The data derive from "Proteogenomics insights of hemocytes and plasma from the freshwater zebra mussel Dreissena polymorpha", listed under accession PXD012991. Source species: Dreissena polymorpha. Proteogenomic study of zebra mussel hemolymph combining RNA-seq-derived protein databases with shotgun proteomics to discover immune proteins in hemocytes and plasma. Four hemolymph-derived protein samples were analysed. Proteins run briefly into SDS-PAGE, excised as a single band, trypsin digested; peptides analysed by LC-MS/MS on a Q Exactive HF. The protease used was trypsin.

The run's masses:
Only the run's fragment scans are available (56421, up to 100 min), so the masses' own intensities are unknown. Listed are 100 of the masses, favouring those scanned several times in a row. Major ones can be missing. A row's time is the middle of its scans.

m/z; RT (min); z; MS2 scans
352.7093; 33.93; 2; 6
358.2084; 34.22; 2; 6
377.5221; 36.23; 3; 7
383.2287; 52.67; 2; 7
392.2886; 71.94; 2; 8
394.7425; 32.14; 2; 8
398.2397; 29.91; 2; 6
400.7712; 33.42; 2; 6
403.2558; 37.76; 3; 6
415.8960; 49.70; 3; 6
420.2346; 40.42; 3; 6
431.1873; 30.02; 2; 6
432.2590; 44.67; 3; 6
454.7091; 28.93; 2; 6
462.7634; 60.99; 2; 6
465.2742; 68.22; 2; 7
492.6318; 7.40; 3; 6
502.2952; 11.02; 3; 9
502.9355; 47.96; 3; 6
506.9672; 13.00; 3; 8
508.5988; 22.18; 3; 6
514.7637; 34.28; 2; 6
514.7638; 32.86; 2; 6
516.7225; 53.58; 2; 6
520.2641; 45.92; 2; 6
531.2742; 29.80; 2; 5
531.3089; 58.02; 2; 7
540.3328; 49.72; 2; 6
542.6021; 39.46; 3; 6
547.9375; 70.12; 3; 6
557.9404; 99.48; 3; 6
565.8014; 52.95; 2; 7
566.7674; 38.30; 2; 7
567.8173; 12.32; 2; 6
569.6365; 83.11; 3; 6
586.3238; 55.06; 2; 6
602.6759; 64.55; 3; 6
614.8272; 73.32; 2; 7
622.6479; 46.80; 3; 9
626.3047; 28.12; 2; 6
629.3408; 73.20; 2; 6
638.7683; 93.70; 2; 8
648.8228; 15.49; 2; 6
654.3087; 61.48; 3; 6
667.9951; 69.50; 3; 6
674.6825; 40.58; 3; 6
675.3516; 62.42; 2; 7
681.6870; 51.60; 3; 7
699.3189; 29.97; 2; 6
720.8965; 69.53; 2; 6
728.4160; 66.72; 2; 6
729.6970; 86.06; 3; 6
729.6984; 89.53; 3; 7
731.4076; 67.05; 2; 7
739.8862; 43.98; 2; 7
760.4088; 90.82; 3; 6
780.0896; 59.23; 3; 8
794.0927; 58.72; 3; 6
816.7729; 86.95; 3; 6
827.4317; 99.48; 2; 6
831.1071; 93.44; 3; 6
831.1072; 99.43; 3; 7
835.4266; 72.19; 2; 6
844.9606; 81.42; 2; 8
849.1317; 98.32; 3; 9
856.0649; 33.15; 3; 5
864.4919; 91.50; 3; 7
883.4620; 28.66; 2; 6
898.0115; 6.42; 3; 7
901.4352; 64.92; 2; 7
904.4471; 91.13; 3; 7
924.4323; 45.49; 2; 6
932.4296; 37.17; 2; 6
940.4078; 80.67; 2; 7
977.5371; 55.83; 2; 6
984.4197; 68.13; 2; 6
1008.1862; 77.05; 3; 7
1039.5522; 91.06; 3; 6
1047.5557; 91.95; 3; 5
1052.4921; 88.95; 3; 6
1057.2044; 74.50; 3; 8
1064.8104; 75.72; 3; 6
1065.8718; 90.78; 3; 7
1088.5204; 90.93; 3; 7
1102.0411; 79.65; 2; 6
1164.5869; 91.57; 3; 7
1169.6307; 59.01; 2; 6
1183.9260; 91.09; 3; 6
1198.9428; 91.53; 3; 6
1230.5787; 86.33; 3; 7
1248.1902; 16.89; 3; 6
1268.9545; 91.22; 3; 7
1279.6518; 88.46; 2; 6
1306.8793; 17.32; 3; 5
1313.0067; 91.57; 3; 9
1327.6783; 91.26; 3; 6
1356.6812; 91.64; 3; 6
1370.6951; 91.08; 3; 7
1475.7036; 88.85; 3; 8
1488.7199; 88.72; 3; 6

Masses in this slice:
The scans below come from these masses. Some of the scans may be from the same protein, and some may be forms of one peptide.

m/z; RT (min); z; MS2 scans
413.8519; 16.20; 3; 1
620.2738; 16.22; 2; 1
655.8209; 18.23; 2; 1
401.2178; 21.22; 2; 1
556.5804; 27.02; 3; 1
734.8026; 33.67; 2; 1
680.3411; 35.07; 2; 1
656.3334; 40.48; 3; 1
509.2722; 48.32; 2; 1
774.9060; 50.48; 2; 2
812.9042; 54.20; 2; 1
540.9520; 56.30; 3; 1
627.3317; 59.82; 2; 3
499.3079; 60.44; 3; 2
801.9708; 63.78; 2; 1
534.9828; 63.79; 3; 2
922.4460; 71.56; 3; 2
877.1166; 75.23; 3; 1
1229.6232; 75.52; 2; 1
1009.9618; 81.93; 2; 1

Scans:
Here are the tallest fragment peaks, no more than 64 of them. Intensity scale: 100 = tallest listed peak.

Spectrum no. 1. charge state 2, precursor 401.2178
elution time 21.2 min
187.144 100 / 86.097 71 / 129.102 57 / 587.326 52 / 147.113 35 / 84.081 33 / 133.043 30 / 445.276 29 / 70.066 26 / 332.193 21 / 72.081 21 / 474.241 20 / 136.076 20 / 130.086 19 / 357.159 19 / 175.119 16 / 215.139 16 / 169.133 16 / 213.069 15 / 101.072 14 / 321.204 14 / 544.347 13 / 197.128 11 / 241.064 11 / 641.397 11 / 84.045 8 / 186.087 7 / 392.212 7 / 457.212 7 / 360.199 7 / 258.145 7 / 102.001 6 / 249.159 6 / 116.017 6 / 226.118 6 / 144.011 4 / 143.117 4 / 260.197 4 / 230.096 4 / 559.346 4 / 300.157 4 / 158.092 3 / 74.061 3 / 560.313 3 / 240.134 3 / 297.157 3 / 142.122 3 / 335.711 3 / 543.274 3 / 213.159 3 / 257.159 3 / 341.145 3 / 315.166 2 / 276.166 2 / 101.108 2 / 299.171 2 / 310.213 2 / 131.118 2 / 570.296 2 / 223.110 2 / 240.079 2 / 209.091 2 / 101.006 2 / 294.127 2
Explained peaks: 86.10 imm(L/I); 129.10 y1-H2O; 147.11 y1; 84.08 imm(K-NH3); 133.04 a1; 445.28 y4; 70.07 imm(P); 332.19 y3; 72.08 imm(V); 130.09 y1-NH3; 357.16 b3; 101.07 imm(Q); 321.20 y6(2+); 544.35 y5; 641.40 y6; 84.05 imm(Q-NH3); 392.21 parent-H2O(2+); 258.15 y2-NH3; 230.10 a2; 257.16 y2-H2O; 315.17 y3-NH3; 101.11 imm(K); 299.17 int. LGQ; 310.21 int. PVL; 240.08 b2-H2O
Match: C[Carbamidomethyl]PVLGQK
Match confidence: 99%
Source protein: Uncharacterized protein (DPMN_001921, A0A9D4RQR9)

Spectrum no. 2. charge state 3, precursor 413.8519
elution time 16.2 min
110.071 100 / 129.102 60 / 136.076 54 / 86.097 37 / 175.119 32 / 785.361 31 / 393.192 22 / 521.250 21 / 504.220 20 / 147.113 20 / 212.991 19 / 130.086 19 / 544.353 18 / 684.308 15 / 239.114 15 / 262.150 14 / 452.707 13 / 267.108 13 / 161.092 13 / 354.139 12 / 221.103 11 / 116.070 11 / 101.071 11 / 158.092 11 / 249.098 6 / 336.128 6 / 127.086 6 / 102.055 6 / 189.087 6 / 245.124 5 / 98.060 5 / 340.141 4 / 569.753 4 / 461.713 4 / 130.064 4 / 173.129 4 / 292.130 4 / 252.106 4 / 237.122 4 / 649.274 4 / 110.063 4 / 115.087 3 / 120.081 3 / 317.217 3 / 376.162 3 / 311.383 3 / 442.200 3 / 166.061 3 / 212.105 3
Explained peaks: 110.07 imm(H); 136.08 imm(Y); 175.12 y1; 785.36 y6; 393.19 y3; 521.25 y4; 504.22 y4-NH3; 684.31 y5; 239.11 int. HT; 262.15 y2; 452.71 y7-H2O(2+); 267.11 int. EH; 161.09 a2; 354.14 int. SEH; 221.10 int. HT-H2O; 101.07 imm(Q); 158.09 y1-NH3; 249.10 int. EH-H2O; 336.13 int. SEH-H2O; 102.06 imm(E); 189.09 b2; 245.12 y2-NH3; 569.75 y9(2+); 461.71 y7(2+); 292.13 int. YQ; 376.16 y3-NH3
Match: TSEHTYQMSR
Match confidence: 99%
Source protein: Syntaxin-binding protein 1 (DPMN_179480, A0A9D4IMD6)

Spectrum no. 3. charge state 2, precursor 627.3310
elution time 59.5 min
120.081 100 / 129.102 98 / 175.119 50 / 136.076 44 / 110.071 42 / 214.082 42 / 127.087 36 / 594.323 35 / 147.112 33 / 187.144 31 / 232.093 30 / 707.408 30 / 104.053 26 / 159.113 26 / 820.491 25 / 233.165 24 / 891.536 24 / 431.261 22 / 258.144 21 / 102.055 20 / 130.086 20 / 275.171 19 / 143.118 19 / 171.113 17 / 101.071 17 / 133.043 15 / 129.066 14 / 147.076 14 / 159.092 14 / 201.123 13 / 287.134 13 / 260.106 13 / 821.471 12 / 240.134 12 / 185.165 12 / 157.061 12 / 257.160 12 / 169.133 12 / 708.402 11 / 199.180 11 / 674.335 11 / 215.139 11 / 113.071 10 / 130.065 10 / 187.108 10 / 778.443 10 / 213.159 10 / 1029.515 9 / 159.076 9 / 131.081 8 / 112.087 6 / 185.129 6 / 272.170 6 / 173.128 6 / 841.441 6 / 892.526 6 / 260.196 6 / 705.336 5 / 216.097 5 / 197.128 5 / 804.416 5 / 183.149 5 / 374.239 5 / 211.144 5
Explained peaks: 129.10 y1-H2O; 136.08 imm(Y); 214.08 b3-H2O; 594.32 y5; 147.11 y1; 232.09 b3; 707.41 y6; 104.05 imm(M); 820.49 y7; 891.54 y8; 431.26 y4; 258.14 y2-NH3; 130.09 y1-NH3; 275.17 y2; 101.07 imm(Q); 147.08 a2; 260.11 int. GMA; 157.06 b2-H2O; 257.16 y2-H2O; 374.24 y3
Match: SSGMALLYGVQK
Match confidence: 99%
Source protein: Glutathione synthetase (DPMN_140667, A0A9D4G854)

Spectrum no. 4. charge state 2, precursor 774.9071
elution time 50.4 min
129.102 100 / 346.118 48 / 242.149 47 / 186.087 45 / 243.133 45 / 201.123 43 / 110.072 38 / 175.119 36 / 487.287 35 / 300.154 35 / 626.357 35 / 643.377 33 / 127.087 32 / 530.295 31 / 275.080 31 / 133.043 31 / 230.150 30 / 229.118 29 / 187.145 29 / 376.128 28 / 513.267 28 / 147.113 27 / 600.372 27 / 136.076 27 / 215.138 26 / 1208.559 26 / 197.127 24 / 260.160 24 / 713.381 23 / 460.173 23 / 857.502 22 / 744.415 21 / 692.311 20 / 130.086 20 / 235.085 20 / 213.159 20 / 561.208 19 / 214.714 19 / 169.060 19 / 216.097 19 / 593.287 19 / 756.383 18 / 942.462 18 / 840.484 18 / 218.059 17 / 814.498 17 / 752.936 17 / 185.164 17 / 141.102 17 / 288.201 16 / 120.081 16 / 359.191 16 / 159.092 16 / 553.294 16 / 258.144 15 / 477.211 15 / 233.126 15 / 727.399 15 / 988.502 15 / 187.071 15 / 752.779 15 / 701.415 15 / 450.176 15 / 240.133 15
Explained peaks: 346.12 int. C[Carbamidomethyl]GQ; 242.15 y2-H2O; 243.13 y2-NH3; 300.15 y3-NH3; 626.36 b5-NH3; 643.38 b5; 530.30 b4; 133.04 imm(C(cam)); 230.15 b2; 376.13 int. TNC[Carbamidomethyl]; 513.27 b4-NH3; 260.16 y2; 857.50 b7; 744.42 b6; 692.31 y6; 840.48 b7-NH3; 359.19 b3; 477.21 y4; 727.40 b6-NH3
Match: TKEK[Carbamyl]ITITNC[Carbamidomethyl]GQL
Match confidence: 85%
Other contenders: none of these, 15%
Source protein: Peptidyl-prolyl cis-trans isomerase (DPMN_034982, A0A9D4RLG6)

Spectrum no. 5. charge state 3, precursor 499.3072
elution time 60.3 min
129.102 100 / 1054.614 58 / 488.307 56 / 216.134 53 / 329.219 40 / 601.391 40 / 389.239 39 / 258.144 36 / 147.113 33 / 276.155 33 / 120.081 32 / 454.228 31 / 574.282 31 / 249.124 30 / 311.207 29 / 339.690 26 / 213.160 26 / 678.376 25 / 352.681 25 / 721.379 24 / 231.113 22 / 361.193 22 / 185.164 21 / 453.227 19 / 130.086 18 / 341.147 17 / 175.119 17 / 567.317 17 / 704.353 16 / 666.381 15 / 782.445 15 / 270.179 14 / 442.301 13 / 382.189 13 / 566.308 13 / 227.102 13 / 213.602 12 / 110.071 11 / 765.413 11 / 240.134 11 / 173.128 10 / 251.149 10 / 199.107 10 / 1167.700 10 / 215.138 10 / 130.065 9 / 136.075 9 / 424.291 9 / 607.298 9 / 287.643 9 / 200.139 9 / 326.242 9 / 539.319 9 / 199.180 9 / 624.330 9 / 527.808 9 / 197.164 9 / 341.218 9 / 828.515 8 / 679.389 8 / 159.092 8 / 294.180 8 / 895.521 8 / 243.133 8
Explained peaks: 129.10 y1-H2O; 1054.61 y9; 488.31 y4; 329.22 b3; 601.39 y5; 389.24 y3; 258.14 y2-H2O; 147.11 y1; 276.16 y2; 454.23 int. LPEN; 311.21 b3-H2O; 130.09 y1-NH3; 341.15 int. PEN; 666.38 int. PENLIV; 782.45 b7; 270.18 b5(2+); 442.30 b4; 765.41 b7-NH3; 173.13 a2; 1167.70 y10; 424.29 b4-H2O; 326.24 int. LIV; 527.81 y9(2+); 341.22 int. NLI; 828.52 y7; 895.52 b8
Match: ISKLPENLIVLEK
Match confidence: 99%
Source protein: Uncharacterized protein (DPMN_001921, A0A9D4RQR9)

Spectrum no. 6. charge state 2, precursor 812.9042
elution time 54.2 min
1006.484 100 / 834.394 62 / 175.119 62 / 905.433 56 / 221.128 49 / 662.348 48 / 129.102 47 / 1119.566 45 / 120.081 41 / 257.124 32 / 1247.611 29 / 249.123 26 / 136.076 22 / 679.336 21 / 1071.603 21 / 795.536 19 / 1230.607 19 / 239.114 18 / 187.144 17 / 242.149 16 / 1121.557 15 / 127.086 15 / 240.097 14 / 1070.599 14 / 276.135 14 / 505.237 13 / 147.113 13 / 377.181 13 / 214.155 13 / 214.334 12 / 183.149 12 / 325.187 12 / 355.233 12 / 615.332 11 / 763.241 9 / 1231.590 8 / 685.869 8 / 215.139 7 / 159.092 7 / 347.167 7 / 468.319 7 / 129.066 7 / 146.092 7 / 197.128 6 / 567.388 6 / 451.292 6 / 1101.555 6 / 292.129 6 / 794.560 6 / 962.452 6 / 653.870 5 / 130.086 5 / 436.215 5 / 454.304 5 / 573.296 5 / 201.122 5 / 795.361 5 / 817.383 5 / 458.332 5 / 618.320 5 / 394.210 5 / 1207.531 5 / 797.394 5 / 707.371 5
Explained peaks: 1006.48 y10; 834.39 y8; 175.12 y1; 905.43 y9; 221.13 a2; 662.35 y6; 1119.57 y11; 120.08 imm(F); 257.12 int. QQ; 1247.61 y12; 249.12 b2; 679.34 y13-H2O(2+); 1230.61 y12-NH3; 187.14 int. LT-CO; 242.15 int. QL; 276.14 int. FQ; 505.24 b4; 377.18 b3; 214.16 int. QL-CO; 215.14 int. LT; 347.17 y3; 129.07 int. AG; 197.13 int. LT-H2O; 1101.56 y11-H2O; 962.45 b9; 618.32 b5
Match: TFQQLTAGDTTLGDR at M+1
Match confidence: 99%
Source protein: Glutathione synthetase (DPMN_140667, A0A9D4G854)

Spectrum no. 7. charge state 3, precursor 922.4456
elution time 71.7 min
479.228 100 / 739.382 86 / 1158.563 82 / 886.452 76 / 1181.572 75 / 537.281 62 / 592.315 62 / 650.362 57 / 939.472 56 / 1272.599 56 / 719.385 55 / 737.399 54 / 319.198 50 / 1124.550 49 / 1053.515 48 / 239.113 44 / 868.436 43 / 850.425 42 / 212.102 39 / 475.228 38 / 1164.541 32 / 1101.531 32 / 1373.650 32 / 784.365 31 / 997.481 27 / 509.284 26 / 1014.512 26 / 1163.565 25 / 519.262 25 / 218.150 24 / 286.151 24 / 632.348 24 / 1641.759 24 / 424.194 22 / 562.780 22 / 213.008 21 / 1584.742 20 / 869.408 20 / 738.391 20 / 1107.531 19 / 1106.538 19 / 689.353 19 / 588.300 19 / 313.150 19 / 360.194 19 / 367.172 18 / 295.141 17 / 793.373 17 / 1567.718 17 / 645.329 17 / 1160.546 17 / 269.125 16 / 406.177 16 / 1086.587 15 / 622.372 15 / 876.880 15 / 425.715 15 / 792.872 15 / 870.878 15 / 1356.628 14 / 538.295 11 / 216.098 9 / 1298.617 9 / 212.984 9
Explained peaks: 479.23 y4; 739.38 y6; 1158.56 y10; 886.45 y7; 1181.57 b13; 537.28 b6; 592.32 y5; 650.36 b7; 939.47 b10; 1272.60 y11; 719.39 b8-H2O; 737.40 b8; 319.20 y3; 1124.55 b12; 1053.52 b11; 239.11 b2; 868.44 b9; 850.43 b9-H2O; 212.10 int. PN; 1164.54 b13-NH3; 1101.53 y9; 1373.65 y12; 784.37 y14-NH3(2+); 997.48 y8-NH3; 509.28 a6; 1014.51 y8; 1163.57 b13-H2O; 519.26 b6-H2O; 218.15 y2; 632.35 b7-H2O; 1641.76 y15; 424.19 b5; 562.78 b12(2+); 1584.74 y14; 1107.53 b12-NH3; 1106.54 b12-H2O; 313.15 int. PNT; 360.19 b8-H2O(2+); 367.17 b4; 295.14 int. PNT-H2O; 793.37 y14(2+) 13C; 1567.72 y14-NH3; 269.13 int. GPN; 622.37 a7; 425.72 b9-H2O(2+); 792.87 y14(2+); 1356.63 y12-NH3; 216.10 int. NT
Match: HTGAGILSMANAGPNTNGSQFFLC[Carbamidomethyl]TAK
Match confidence: 99%
Source protein: Peptidyl-prolyl cis-trans isomerase (DPMN_034982, A0A9D4RLG6)

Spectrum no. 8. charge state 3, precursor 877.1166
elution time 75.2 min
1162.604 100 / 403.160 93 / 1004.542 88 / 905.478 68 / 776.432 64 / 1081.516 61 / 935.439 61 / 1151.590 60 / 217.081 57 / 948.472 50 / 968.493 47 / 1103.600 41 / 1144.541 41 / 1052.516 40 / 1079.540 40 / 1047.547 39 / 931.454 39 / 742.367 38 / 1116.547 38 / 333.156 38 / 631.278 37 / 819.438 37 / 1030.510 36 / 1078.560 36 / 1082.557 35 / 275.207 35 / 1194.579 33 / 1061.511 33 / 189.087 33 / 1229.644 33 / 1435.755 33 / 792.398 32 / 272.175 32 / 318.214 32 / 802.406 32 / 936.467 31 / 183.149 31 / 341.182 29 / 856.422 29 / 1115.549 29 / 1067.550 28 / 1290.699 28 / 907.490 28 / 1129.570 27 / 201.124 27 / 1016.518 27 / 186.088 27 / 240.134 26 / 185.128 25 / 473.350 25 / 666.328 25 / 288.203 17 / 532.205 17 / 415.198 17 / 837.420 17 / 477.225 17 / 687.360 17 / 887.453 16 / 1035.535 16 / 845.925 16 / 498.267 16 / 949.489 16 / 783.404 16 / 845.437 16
Explained peaks: nothing assigned
Match: unassigned

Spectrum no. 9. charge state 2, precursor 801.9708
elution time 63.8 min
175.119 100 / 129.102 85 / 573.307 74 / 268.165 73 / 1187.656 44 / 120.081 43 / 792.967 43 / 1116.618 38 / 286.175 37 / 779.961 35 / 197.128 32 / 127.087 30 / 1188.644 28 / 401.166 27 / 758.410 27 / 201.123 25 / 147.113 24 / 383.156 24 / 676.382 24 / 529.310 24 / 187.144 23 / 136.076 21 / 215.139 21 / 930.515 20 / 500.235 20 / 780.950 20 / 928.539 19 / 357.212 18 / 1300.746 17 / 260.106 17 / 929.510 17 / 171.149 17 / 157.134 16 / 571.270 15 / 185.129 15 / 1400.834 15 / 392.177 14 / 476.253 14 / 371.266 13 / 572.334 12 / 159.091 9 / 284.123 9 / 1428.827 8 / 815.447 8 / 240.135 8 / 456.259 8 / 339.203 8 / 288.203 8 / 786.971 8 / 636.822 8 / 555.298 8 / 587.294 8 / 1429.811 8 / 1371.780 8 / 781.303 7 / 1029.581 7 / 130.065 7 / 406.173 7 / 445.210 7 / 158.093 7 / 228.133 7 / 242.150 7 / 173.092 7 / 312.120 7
Explained peaks: 175.12 y1; 268.17 b3-H2O; 1187.66 y11-NH3; 120.08 imm(F); 792.97 parent-H2O(2+); 1116.62 y10-NH3; 286.18 b3; 197.13 b2-H2O; 201.12 int. SL; 676.38 y6; 529.31 y5; 187.14 a2; 215.14 b2; 928.54 y8-NH3; 357.21 int. TAIA; 1300.75 y12-NH3; 157.13 int. AI-CO; 185.13 int. AI; 1400.83 a14; 1428.83 b14; 815.45 y7-NH3; 288.20 y2; 1371.78 y13-NH3; 1029.58 y9-NH3; 158.09 y1-NH3; 173.09 int. TA
Match: ITAIASTIRFPGSLR
Match confidence: 90%
Source protein: Uncharacterized protein (DPMN_001921, A0A9D4RQR9)

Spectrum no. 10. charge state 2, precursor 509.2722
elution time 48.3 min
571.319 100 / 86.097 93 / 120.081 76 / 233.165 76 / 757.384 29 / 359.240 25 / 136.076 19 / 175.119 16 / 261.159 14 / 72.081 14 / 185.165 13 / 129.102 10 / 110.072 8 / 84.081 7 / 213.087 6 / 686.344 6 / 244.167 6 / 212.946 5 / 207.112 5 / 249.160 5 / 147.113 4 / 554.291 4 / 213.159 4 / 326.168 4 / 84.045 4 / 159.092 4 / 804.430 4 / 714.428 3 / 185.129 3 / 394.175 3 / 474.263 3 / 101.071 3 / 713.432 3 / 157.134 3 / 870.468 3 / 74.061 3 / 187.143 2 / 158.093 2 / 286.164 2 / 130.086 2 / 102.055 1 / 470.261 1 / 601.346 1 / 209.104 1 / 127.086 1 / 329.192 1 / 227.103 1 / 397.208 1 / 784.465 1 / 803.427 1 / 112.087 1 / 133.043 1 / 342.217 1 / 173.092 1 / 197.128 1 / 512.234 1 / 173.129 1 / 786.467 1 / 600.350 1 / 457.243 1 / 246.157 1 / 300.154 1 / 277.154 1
Explained peaks: 571.32 y5; 86.10 imm(L/I); 120.08 imm(F); 233.17 a2; 757.38 y7; 359.24 y3; 175.12 y1; 261.16 b2; 213.09 int. DP; 686.34 y6; 554.29 y5-NH3; 326.17 int. PDI; 185.13 int. IA; 474.26 y4; 157.13 int. IA-CO; 870.47 y8; 158.09 y1-NH3; 286.16 y5(2+); 397.21 int. IADP; 112.09 imm(R-NH3); 342.22 y3-NH3; 457.24 y4-NH3; 246.16 y2; 300.15 int. IAD
Match: FIADPDIAR
Match confidence: 99%
Source protein: Glutathione synthetase (DPMN_140667, A0A9D4G854)

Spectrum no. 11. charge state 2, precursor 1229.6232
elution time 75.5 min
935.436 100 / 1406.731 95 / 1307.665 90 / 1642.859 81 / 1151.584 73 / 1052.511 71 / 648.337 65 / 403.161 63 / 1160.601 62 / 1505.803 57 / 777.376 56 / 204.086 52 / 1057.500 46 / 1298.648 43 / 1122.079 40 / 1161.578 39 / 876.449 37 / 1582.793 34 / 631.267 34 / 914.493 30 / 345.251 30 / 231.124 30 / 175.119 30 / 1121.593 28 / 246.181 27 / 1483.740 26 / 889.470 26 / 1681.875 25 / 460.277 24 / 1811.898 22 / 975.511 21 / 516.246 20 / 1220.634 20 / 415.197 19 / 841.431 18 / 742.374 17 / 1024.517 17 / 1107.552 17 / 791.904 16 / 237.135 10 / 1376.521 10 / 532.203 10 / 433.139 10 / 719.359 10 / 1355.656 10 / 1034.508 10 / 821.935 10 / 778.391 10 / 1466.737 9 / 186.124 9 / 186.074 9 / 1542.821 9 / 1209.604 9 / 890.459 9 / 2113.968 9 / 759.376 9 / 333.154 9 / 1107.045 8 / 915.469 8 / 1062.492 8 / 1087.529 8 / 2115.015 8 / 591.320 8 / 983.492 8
Explained peaks: 935.44 b8-H2O; 1406.73 y13; 1307.67 y12; 1642.86 y15; 1151.58 b10; 1052.51 b9; 648.34 y6; 403.16 b3; 1160.60 y11; 1505.80 y14; 777.38 y7; 1057.50 b19(2+); 1298.65 b11; 876.45 y8; 1582.79 b14; 631.27 b5; 914.49 y17(2+); 345.25 y3; 1121.59 y20(2+); 246.18 y2; 1483.74 b13; 1681.88 b15; 460.28 y4; 975.51 y9; 516.25 b4; 1220.63 parent-H2O(2+); 415.20 int. DWL; 841.43 b15(2+); 742.37 b13(2+); 1024.52 a9; 1107.55 b20(2+) 13C; 791.90 b14(2+); 237.14 int. HV; 433.14 int. EGMD; 1355.66 b12; 1034.51 b9-H2O; 821.94 y15(2+); 186.12 int. GK; 2113.97 b19; 759.38 y7-H2O; 333.15 int. FGQ; 1107.05 b20(2+); 591.32 y5
Match: TDWLDGKHVVFGQVVEGMDVVK
Match confidence: 99%
Source protein: Peptidyl-prolyl cis-trans isomerase (DPMN_034982, A0A9D4RLG6)

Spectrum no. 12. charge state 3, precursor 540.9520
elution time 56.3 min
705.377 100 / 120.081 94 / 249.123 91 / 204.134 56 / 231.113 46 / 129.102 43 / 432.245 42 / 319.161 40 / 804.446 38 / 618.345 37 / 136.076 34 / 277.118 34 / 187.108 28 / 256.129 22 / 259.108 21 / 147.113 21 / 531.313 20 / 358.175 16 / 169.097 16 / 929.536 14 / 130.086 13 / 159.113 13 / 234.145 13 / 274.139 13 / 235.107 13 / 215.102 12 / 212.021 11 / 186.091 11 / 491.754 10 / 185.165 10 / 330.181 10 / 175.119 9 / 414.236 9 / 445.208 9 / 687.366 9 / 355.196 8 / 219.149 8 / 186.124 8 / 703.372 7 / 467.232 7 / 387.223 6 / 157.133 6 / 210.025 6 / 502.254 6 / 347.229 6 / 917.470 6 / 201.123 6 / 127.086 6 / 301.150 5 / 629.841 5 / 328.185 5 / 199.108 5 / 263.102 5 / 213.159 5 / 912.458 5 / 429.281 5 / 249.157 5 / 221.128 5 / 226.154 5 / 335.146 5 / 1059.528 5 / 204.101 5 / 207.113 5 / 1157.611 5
Explained peaks: 120.08 imm(F); 129.10 y1-H2O; 187.11 a2; 147.11 y1; 929.54 y8; 130.09 y1-NH3; 234.15 y2; 215.10 b2; 445.21 b4-H2O; 703.37 y12(2+); 347.23 y3; 629.84 y11(2+)
Match: VDFTNNPLRTDLSK at M+1
Match confidence: 98%
Source protein: Uncharacterized protein (DPMN_001921, A0A9D4RQR9)

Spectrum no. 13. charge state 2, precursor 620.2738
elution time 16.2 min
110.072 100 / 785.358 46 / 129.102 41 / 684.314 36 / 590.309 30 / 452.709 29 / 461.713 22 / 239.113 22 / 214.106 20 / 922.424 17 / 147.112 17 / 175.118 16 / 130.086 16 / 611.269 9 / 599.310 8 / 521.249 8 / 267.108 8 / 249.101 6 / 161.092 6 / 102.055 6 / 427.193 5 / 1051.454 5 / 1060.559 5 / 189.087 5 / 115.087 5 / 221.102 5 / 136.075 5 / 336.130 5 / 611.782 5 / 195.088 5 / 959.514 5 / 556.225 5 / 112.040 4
The same neutral mass as scan 2, at another charge and at about the same time. Recurring here: that scan's b2, y1, y4, y5, y6 and y7(2+).
Explained peaks: 110.07 imm(H); 785.36 y6; 684.31 y5; 452.71 y7-H2O(2+); 461.71 y7(2+); 239.11 int. HT; 922.42 y7; 175.12 y1; 611.27 parent-H2O(2+); 521.25 y4; 267.11 int. EH; 161.09 a2; 102.06 imm(E); 1051.45 y8; 189.09 b2; 221.10 int. HT-H2O; 136.08 imm(Y)
Match: TSEHTYQMSR
Match confidence: 99%
Source protein: Syntaxin-binding protein 1 (DPMN_179480, A0A9D4IMD6)

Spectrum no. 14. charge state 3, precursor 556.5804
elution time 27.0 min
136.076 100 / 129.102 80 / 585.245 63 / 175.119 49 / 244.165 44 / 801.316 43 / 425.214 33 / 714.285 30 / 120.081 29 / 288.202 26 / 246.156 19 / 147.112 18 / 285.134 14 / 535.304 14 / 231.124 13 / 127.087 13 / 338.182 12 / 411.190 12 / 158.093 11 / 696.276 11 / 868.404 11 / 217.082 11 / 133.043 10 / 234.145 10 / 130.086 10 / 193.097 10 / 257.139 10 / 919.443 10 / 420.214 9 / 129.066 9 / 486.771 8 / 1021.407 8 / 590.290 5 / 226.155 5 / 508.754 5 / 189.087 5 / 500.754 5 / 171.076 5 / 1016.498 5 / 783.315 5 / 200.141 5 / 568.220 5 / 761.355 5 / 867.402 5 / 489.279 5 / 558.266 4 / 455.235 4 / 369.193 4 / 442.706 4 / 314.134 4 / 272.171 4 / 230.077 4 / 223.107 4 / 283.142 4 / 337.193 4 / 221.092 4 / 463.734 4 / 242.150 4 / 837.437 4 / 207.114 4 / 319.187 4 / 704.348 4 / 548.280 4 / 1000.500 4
Explained peaks: 136.08 imm(Y); 585.25 y4; 175.12 y1; 801.32 y6; 425.21 y3; 714.29 y5; 120.08 imm(F); 285.13 int. HF; 338.18 y2; 158.09 y1-NH3; 696.28 y5-H2O; 217.08 int. SE; 133.04 imm(C(cam)); 193.10 int. YG-CO; 257.14 int. HF-CO; 1021.41 y8; 189.09 int. SE-CO; 783.32 y6-H2O; 200.14 b2; 568.22 y4-NH3; 867.40 b7; 337.19 b3; 221.09 int. YG; 319.19 b3-H2O; 704.35 b6
Match: AKHFYGYSEC[Carbamidomethyl]SYR
Match confidence: 98%
Source protein: Uncharacterized protein (DPMN_001921, A0A9D4RQR9)

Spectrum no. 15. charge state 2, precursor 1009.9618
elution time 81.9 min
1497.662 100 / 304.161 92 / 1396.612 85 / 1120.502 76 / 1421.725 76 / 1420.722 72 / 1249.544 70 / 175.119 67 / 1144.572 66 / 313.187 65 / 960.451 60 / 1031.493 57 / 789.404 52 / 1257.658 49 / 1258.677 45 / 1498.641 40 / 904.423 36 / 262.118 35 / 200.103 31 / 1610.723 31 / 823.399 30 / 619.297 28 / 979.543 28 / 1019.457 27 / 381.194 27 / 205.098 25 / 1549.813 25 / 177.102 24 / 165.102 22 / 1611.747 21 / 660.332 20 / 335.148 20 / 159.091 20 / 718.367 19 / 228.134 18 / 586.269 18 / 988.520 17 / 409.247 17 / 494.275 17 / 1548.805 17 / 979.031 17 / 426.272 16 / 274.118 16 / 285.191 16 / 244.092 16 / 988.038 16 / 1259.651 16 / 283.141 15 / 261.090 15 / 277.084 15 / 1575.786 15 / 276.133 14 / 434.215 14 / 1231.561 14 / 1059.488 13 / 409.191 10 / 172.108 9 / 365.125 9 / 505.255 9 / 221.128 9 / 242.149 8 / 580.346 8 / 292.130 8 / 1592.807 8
Explained peaks: 1497.66 y13; 1396.61 y12; 1120.50 y10; 1249.54 y11; 175.12 y1; 789.40 y7; 904.42 y8; 262.12 b3; 1610.72 y14; 619.30 y5; 1019.46 y9; 381.19 a4; 205.10 b2; 177.10 a2; 335.15 y2; 718.37 y6; 434.22 y3; 409.19 b4; 505.26 y4
Match: GFGFLTFETDDAVNAVC[Carbamidomethyl]R
Match confidence: 90%
Source protein: RRM domain-containing protein (DPMN_103556, A0A9D4JZA4)

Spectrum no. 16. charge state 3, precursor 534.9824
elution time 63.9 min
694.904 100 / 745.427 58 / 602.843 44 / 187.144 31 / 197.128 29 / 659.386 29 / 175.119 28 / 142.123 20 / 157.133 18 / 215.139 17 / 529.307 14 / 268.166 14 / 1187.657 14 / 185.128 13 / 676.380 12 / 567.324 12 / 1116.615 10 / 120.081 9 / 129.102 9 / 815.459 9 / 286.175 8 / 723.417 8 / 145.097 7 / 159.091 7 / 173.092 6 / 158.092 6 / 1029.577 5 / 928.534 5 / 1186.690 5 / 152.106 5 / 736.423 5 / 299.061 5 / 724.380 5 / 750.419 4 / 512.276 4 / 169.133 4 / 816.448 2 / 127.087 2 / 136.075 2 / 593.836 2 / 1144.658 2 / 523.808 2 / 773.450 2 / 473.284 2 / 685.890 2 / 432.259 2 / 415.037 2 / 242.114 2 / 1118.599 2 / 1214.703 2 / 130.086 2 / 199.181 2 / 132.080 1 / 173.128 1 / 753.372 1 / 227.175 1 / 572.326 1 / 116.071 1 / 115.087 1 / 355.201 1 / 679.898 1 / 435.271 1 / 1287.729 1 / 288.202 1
Same neutral mass as scan 9, in a different charge state and at about the same time. Recurring here: scan 9's b2, b3, y1, y2, y5 and y6.
Explained peaks: 694.90 y13(2+); 745.43 y14(2+); 602.84 y11(2+); 187.14 a2; 197.13 b2-H2O; 659.39 y12(2+); 175.12 y1; 157.13 int. AI-CO; 215.14 b2; 529.31 y5; 268.17 b3-H2O; 1187.66 y11-NH3; 185.13 int. AI; 676.38 y6; 567.32 y10(2+); 1116.62 y10-NH3; 120.08 imm(F); 815.46 y7-NH3; 286.18 b3; 145.10 int. TA-CO; 173.09 int. TA; 158.09 y1-NH3; 1029.58 y9-NH3; 928.53 y8-NH3; 736.42 y14-H2O(2+); 593.84 y11-H2O(2+); 523.81 y9(2+); 473.28 y8(2+); 432.26 y4; 242.11 int. PGS; 288.20 y2
Match: ITAIASTIRFPGSLR
Match confidence: 99%
Source protein: Uncharacterized protein (DPMN_001921, A0A9D4RQR9)

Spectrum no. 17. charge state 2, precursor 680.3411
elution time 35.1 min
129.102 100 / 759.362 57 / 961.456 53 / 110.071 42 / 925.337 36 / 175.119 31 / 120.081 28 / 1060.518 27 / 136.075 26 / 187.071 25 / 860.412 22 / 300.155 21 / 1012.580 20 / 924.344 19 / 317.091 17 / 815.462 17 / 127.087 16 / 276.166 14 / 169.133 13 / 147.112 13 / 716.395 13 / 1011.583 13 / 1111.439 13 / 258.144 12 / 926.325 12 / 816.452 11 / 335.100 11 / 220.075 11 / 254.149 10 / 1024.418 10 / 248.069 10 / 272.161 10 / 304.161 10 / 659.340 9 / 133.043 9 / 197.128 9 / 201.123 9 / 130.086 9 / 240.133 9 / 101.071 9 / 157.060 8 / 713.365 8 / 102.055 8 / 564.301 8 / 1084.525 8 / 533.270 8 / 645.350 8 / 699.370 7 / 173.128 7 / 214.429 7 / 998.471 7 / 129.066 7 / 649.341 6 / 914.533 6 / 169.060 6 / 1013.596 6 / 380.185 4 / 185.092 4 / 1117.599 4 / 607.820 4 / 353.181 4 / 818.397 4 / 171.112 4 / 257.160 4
Explained peaks: 759.36 y6; 961.46 y8; 175.12 y1; 1060.52 y9; 187.07 b2; 860.41 y7; 300.16 b3; 276.17 y2; 272.16 a3; 101.07 imm(Q); 102.06 a1; 1084.53 b10; 533.27 y4; 169.06 b2-H2O; 380.19 y6(2+)
Match: EGIVTTPEQETR
Match confidence: 99%
Source protein: Uncharacterized protein (DPMN_191617, A0A9D3Y5I0)

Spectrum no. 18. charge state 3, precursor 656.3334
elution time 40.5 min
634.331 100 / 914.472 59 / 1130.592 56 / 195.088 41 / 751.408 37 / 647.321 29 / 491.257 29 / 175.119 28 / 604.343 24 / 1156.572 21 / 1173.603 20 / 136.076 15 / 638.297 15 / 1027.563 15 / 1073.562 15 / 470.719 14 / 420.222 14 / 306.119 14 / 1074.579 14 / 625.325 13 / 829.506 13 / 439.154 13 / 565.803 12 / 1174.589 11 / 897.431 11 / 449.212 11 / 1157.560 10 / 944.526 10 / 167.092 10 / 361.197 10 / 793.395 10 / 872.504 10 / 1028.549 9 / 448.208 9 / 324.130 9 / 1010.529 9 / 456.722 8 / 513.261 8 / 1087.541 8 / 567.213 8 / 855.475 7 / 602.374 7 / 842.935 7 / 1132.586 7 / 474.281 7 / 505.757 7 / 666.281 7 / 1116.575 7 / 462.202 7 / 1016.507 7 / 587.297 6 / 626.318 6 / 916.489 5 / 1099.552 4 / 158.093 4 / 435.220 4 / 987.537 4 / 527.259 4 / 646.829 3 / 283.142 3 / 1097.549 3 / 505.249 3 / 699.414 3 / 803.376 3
Explained peaks: nothing assigned
Match: unknown

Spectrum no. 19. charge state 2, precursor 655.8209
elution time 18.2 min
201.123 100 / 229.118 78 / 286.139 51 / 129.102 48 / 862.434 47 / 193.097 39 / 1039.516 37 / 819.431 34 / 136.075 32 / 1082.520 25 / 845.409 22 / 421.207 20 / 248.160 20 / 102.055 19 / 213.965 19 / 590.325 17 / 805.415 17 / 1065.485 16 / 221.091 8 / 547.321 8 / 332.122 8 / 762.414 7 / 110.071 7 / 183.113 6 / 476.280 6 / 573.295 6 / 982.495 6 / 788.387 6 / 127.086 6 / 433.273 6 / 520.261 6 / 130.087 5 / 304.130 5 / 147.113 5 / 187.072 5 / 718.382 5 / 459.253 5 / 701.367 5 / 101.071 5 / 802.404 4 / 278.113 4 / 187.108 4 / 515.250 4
Explained peaks: 201.12 a2; 229.12 b2; 286.14 b3; 129.10 y1-H2O; 862.43 y8; 193.10 int. GY-CO; 136.08 imm(Y); 1082.52 y10; 845.41 y8-NH3; 248.16 y2; 102.06 imm(E); 590.33 y5; 805.42 y7; 1065.49 y10-NH3; 221.09 int. GY; 476.28 y4; 573.30 y5-NH3; 788.39 y7-NH3; 130.09 y1-NH3; 147.11 y1; 187.07 int. EG; 718.38 y6; 459.25 y4-NH3; 101.07 imm(Q); 278.11 int. GYG
Match: VEGYGSQNGK[Carbamyl]TK
Match confidence: 85%
Other contenders: none of these, 15%
Source protein: Peptidyl-prolyl cis-trans isomerase (DPMN_034982, A0A9D4RLG6)

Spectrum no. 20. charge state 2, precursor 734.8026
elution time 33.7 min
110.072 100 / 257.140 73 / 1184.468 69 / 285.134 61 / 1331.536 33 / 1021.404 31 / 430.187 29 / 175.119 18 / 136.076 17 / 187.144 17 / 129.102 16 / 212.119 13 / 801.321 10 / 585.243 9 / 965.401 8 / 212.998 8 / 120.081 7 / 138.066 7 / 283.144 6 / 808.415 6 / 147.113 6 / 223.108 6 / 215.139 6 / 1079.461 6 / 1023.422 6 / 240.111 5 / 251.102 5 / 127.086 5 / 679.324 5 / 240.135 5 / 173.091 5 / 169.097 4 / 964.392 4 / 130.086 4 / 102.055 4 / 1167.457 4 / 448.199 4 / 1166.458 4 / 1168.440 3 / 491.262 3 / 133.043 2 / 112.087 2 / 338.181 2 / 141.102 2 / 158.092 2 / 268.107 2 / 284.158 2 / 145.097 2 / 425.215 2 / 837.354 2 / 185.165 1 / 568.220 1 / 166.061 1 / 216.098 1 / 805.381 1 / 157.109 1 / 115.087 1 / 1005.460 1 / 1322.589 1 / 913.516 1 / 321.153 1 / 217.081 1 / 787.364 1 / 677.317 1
Against scan 14, this peptide measures about 199.13 Da lighter. Shared peaks include that scan's y1, y2, y3, y4, y6 and y8.
Explained peaks: 110.07 imm(H); 257.14 a2; 1184.47 y9; 285.13 b2; 1331.54 y10; 1021.40 y8; 430.19 b3-H2O; 175.12 y1; 136.08 imm(Y); 801.32 y6; 585.24 y4; 120.08 imm(F); 223.11 int. YS-CO; 251.10 int. YS; 102.06 imm(E); 1167.46 y9-H2O 13C; 448.20 b3; 1166.46 y9-H2O; 133.04 imm(C(cam)); 112.09 imm(R-NH3); 338.18 y2; 158.09 y1-NH3; 425.22 y3; 568.22 y4-NH3; 157.11 y1-H2O; 321.15 y2-NH3; 217.08 int. SE
Match: HFYGYSEC[Carbamidomethyl]SYR
Match confidence: 99%
Source protein: Uncharacterized protein (DPMN_001921, A0A9D4RQR9)

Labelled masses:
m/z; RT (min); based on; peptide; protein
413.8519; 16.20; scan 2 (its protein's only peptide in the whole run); TSEHTYQMSR; Syntaxin-binding protein 1 (A0A9D4IMD6) (rests on one peptide)
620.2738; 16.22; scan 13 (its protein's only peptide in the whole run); TSEHTYQMSR; Syntaxin-binding protein 1 (A0A9D4IMD6) (rests on one peptide)
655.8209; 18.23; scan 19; VEGYGSQNGK[Carbamyl]TK; Peptidyl-prolyl cis-trans isomerase (A0A9D4RLG6)
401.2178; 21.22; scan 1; C[Carbamidomethyl]PVLGQK; Uncharacterized protein (A0A9D4RQR9)
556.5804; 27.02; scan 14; AKHFYGYSEC[Carbamidomethyl]SYR; Uncharacterized protein (A0A9D4RQR9)
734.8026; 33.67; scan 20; HFYGYSEC[Carbamidomethyl]SYR; Uncharacterized protein (A0A9D4RQR9)
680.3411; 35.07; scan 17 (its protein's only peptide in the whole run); EGIVTTPEQETR; Uncharacterized protein (A0A9D3Y5I0) (rests on one peptide)
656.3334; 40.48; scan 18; not assigned; -
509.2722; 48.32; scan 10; FIADPDIAR; Glutathione synthetase (A0A9D4G854)
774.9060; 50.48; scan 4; TKEK[Carbamyl]ITITNC[Carbamidomethyl]GQL; Peptidyl-prolyl cis-trans isomerase (A0A9D4RLG6)
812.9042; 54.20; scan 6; TFQQLTAGDTTLGDR at M+1; Glutathione synthetase (A0A9D4G854)
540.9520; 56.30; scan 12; VDFTNNPLRTDLSK at M+1; Uncharacterized protein (A0A9D4RQR9)
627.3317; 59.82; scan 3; SSGMALLYGVQK; Glutathione synthetase (A0A9D4G854)
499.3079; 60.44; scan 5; ISKLPENLIVLEK; Uncharacterized protein (A0A9D4RQR9)
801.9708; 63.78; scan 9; ITAIASTIRFPGSLR; Uncharacterized protein (A0A9D4RQR9)
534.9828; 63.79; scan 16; ITAIASTIRFPGSLR; Uncharacterized protein (A0A9D4RQR9)
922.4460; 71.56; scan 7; HTGAGILSMANAGPNTNGSQFFLC[Carbamidomethyl]TAK; Peptidyl-prolyl cis-trans isomerase (A0A9D4RLG6)
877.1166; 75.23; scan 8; not assigned; -
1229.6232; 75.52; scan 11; TDWLDGKHVVFGQVVEGMDVVK; Peptidyl-prolyl cis-trans isomerase (A0A9D4RLG6)
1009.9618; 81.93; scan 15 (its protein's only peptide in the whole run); GFGFLTFETDDAVNAVC[Carbamidomethyl]R; RRM domain-containing protein (A0A9D4JZA4) (rests on one peptide)

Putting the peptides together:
- Scans 1, 5, 9, 12, 14, 16 and 20: 6 peptides of Uncharacterized protein (DPMN_001921, A0A9D4RQR9). These scans cover residues 20-32, 38-44, 95-107, 118-132 and 179-192 of its 309 residues.
- Scans 3, 6 and 10: 3 peptides of Glutathione synthetase (DPMN_140667, A0A9D4G854). These scans cover residues 20-31, 240-254 and 324-332 of its 479 residues.
- Scans 4, 7, 11 and 19: 4 peptides of Peptidyl-prolyl cis-trans isomerase (DPMN_034982, A0A9D4RLG6). These scans cover residues 92-140 and 142-164 of its 164 residues.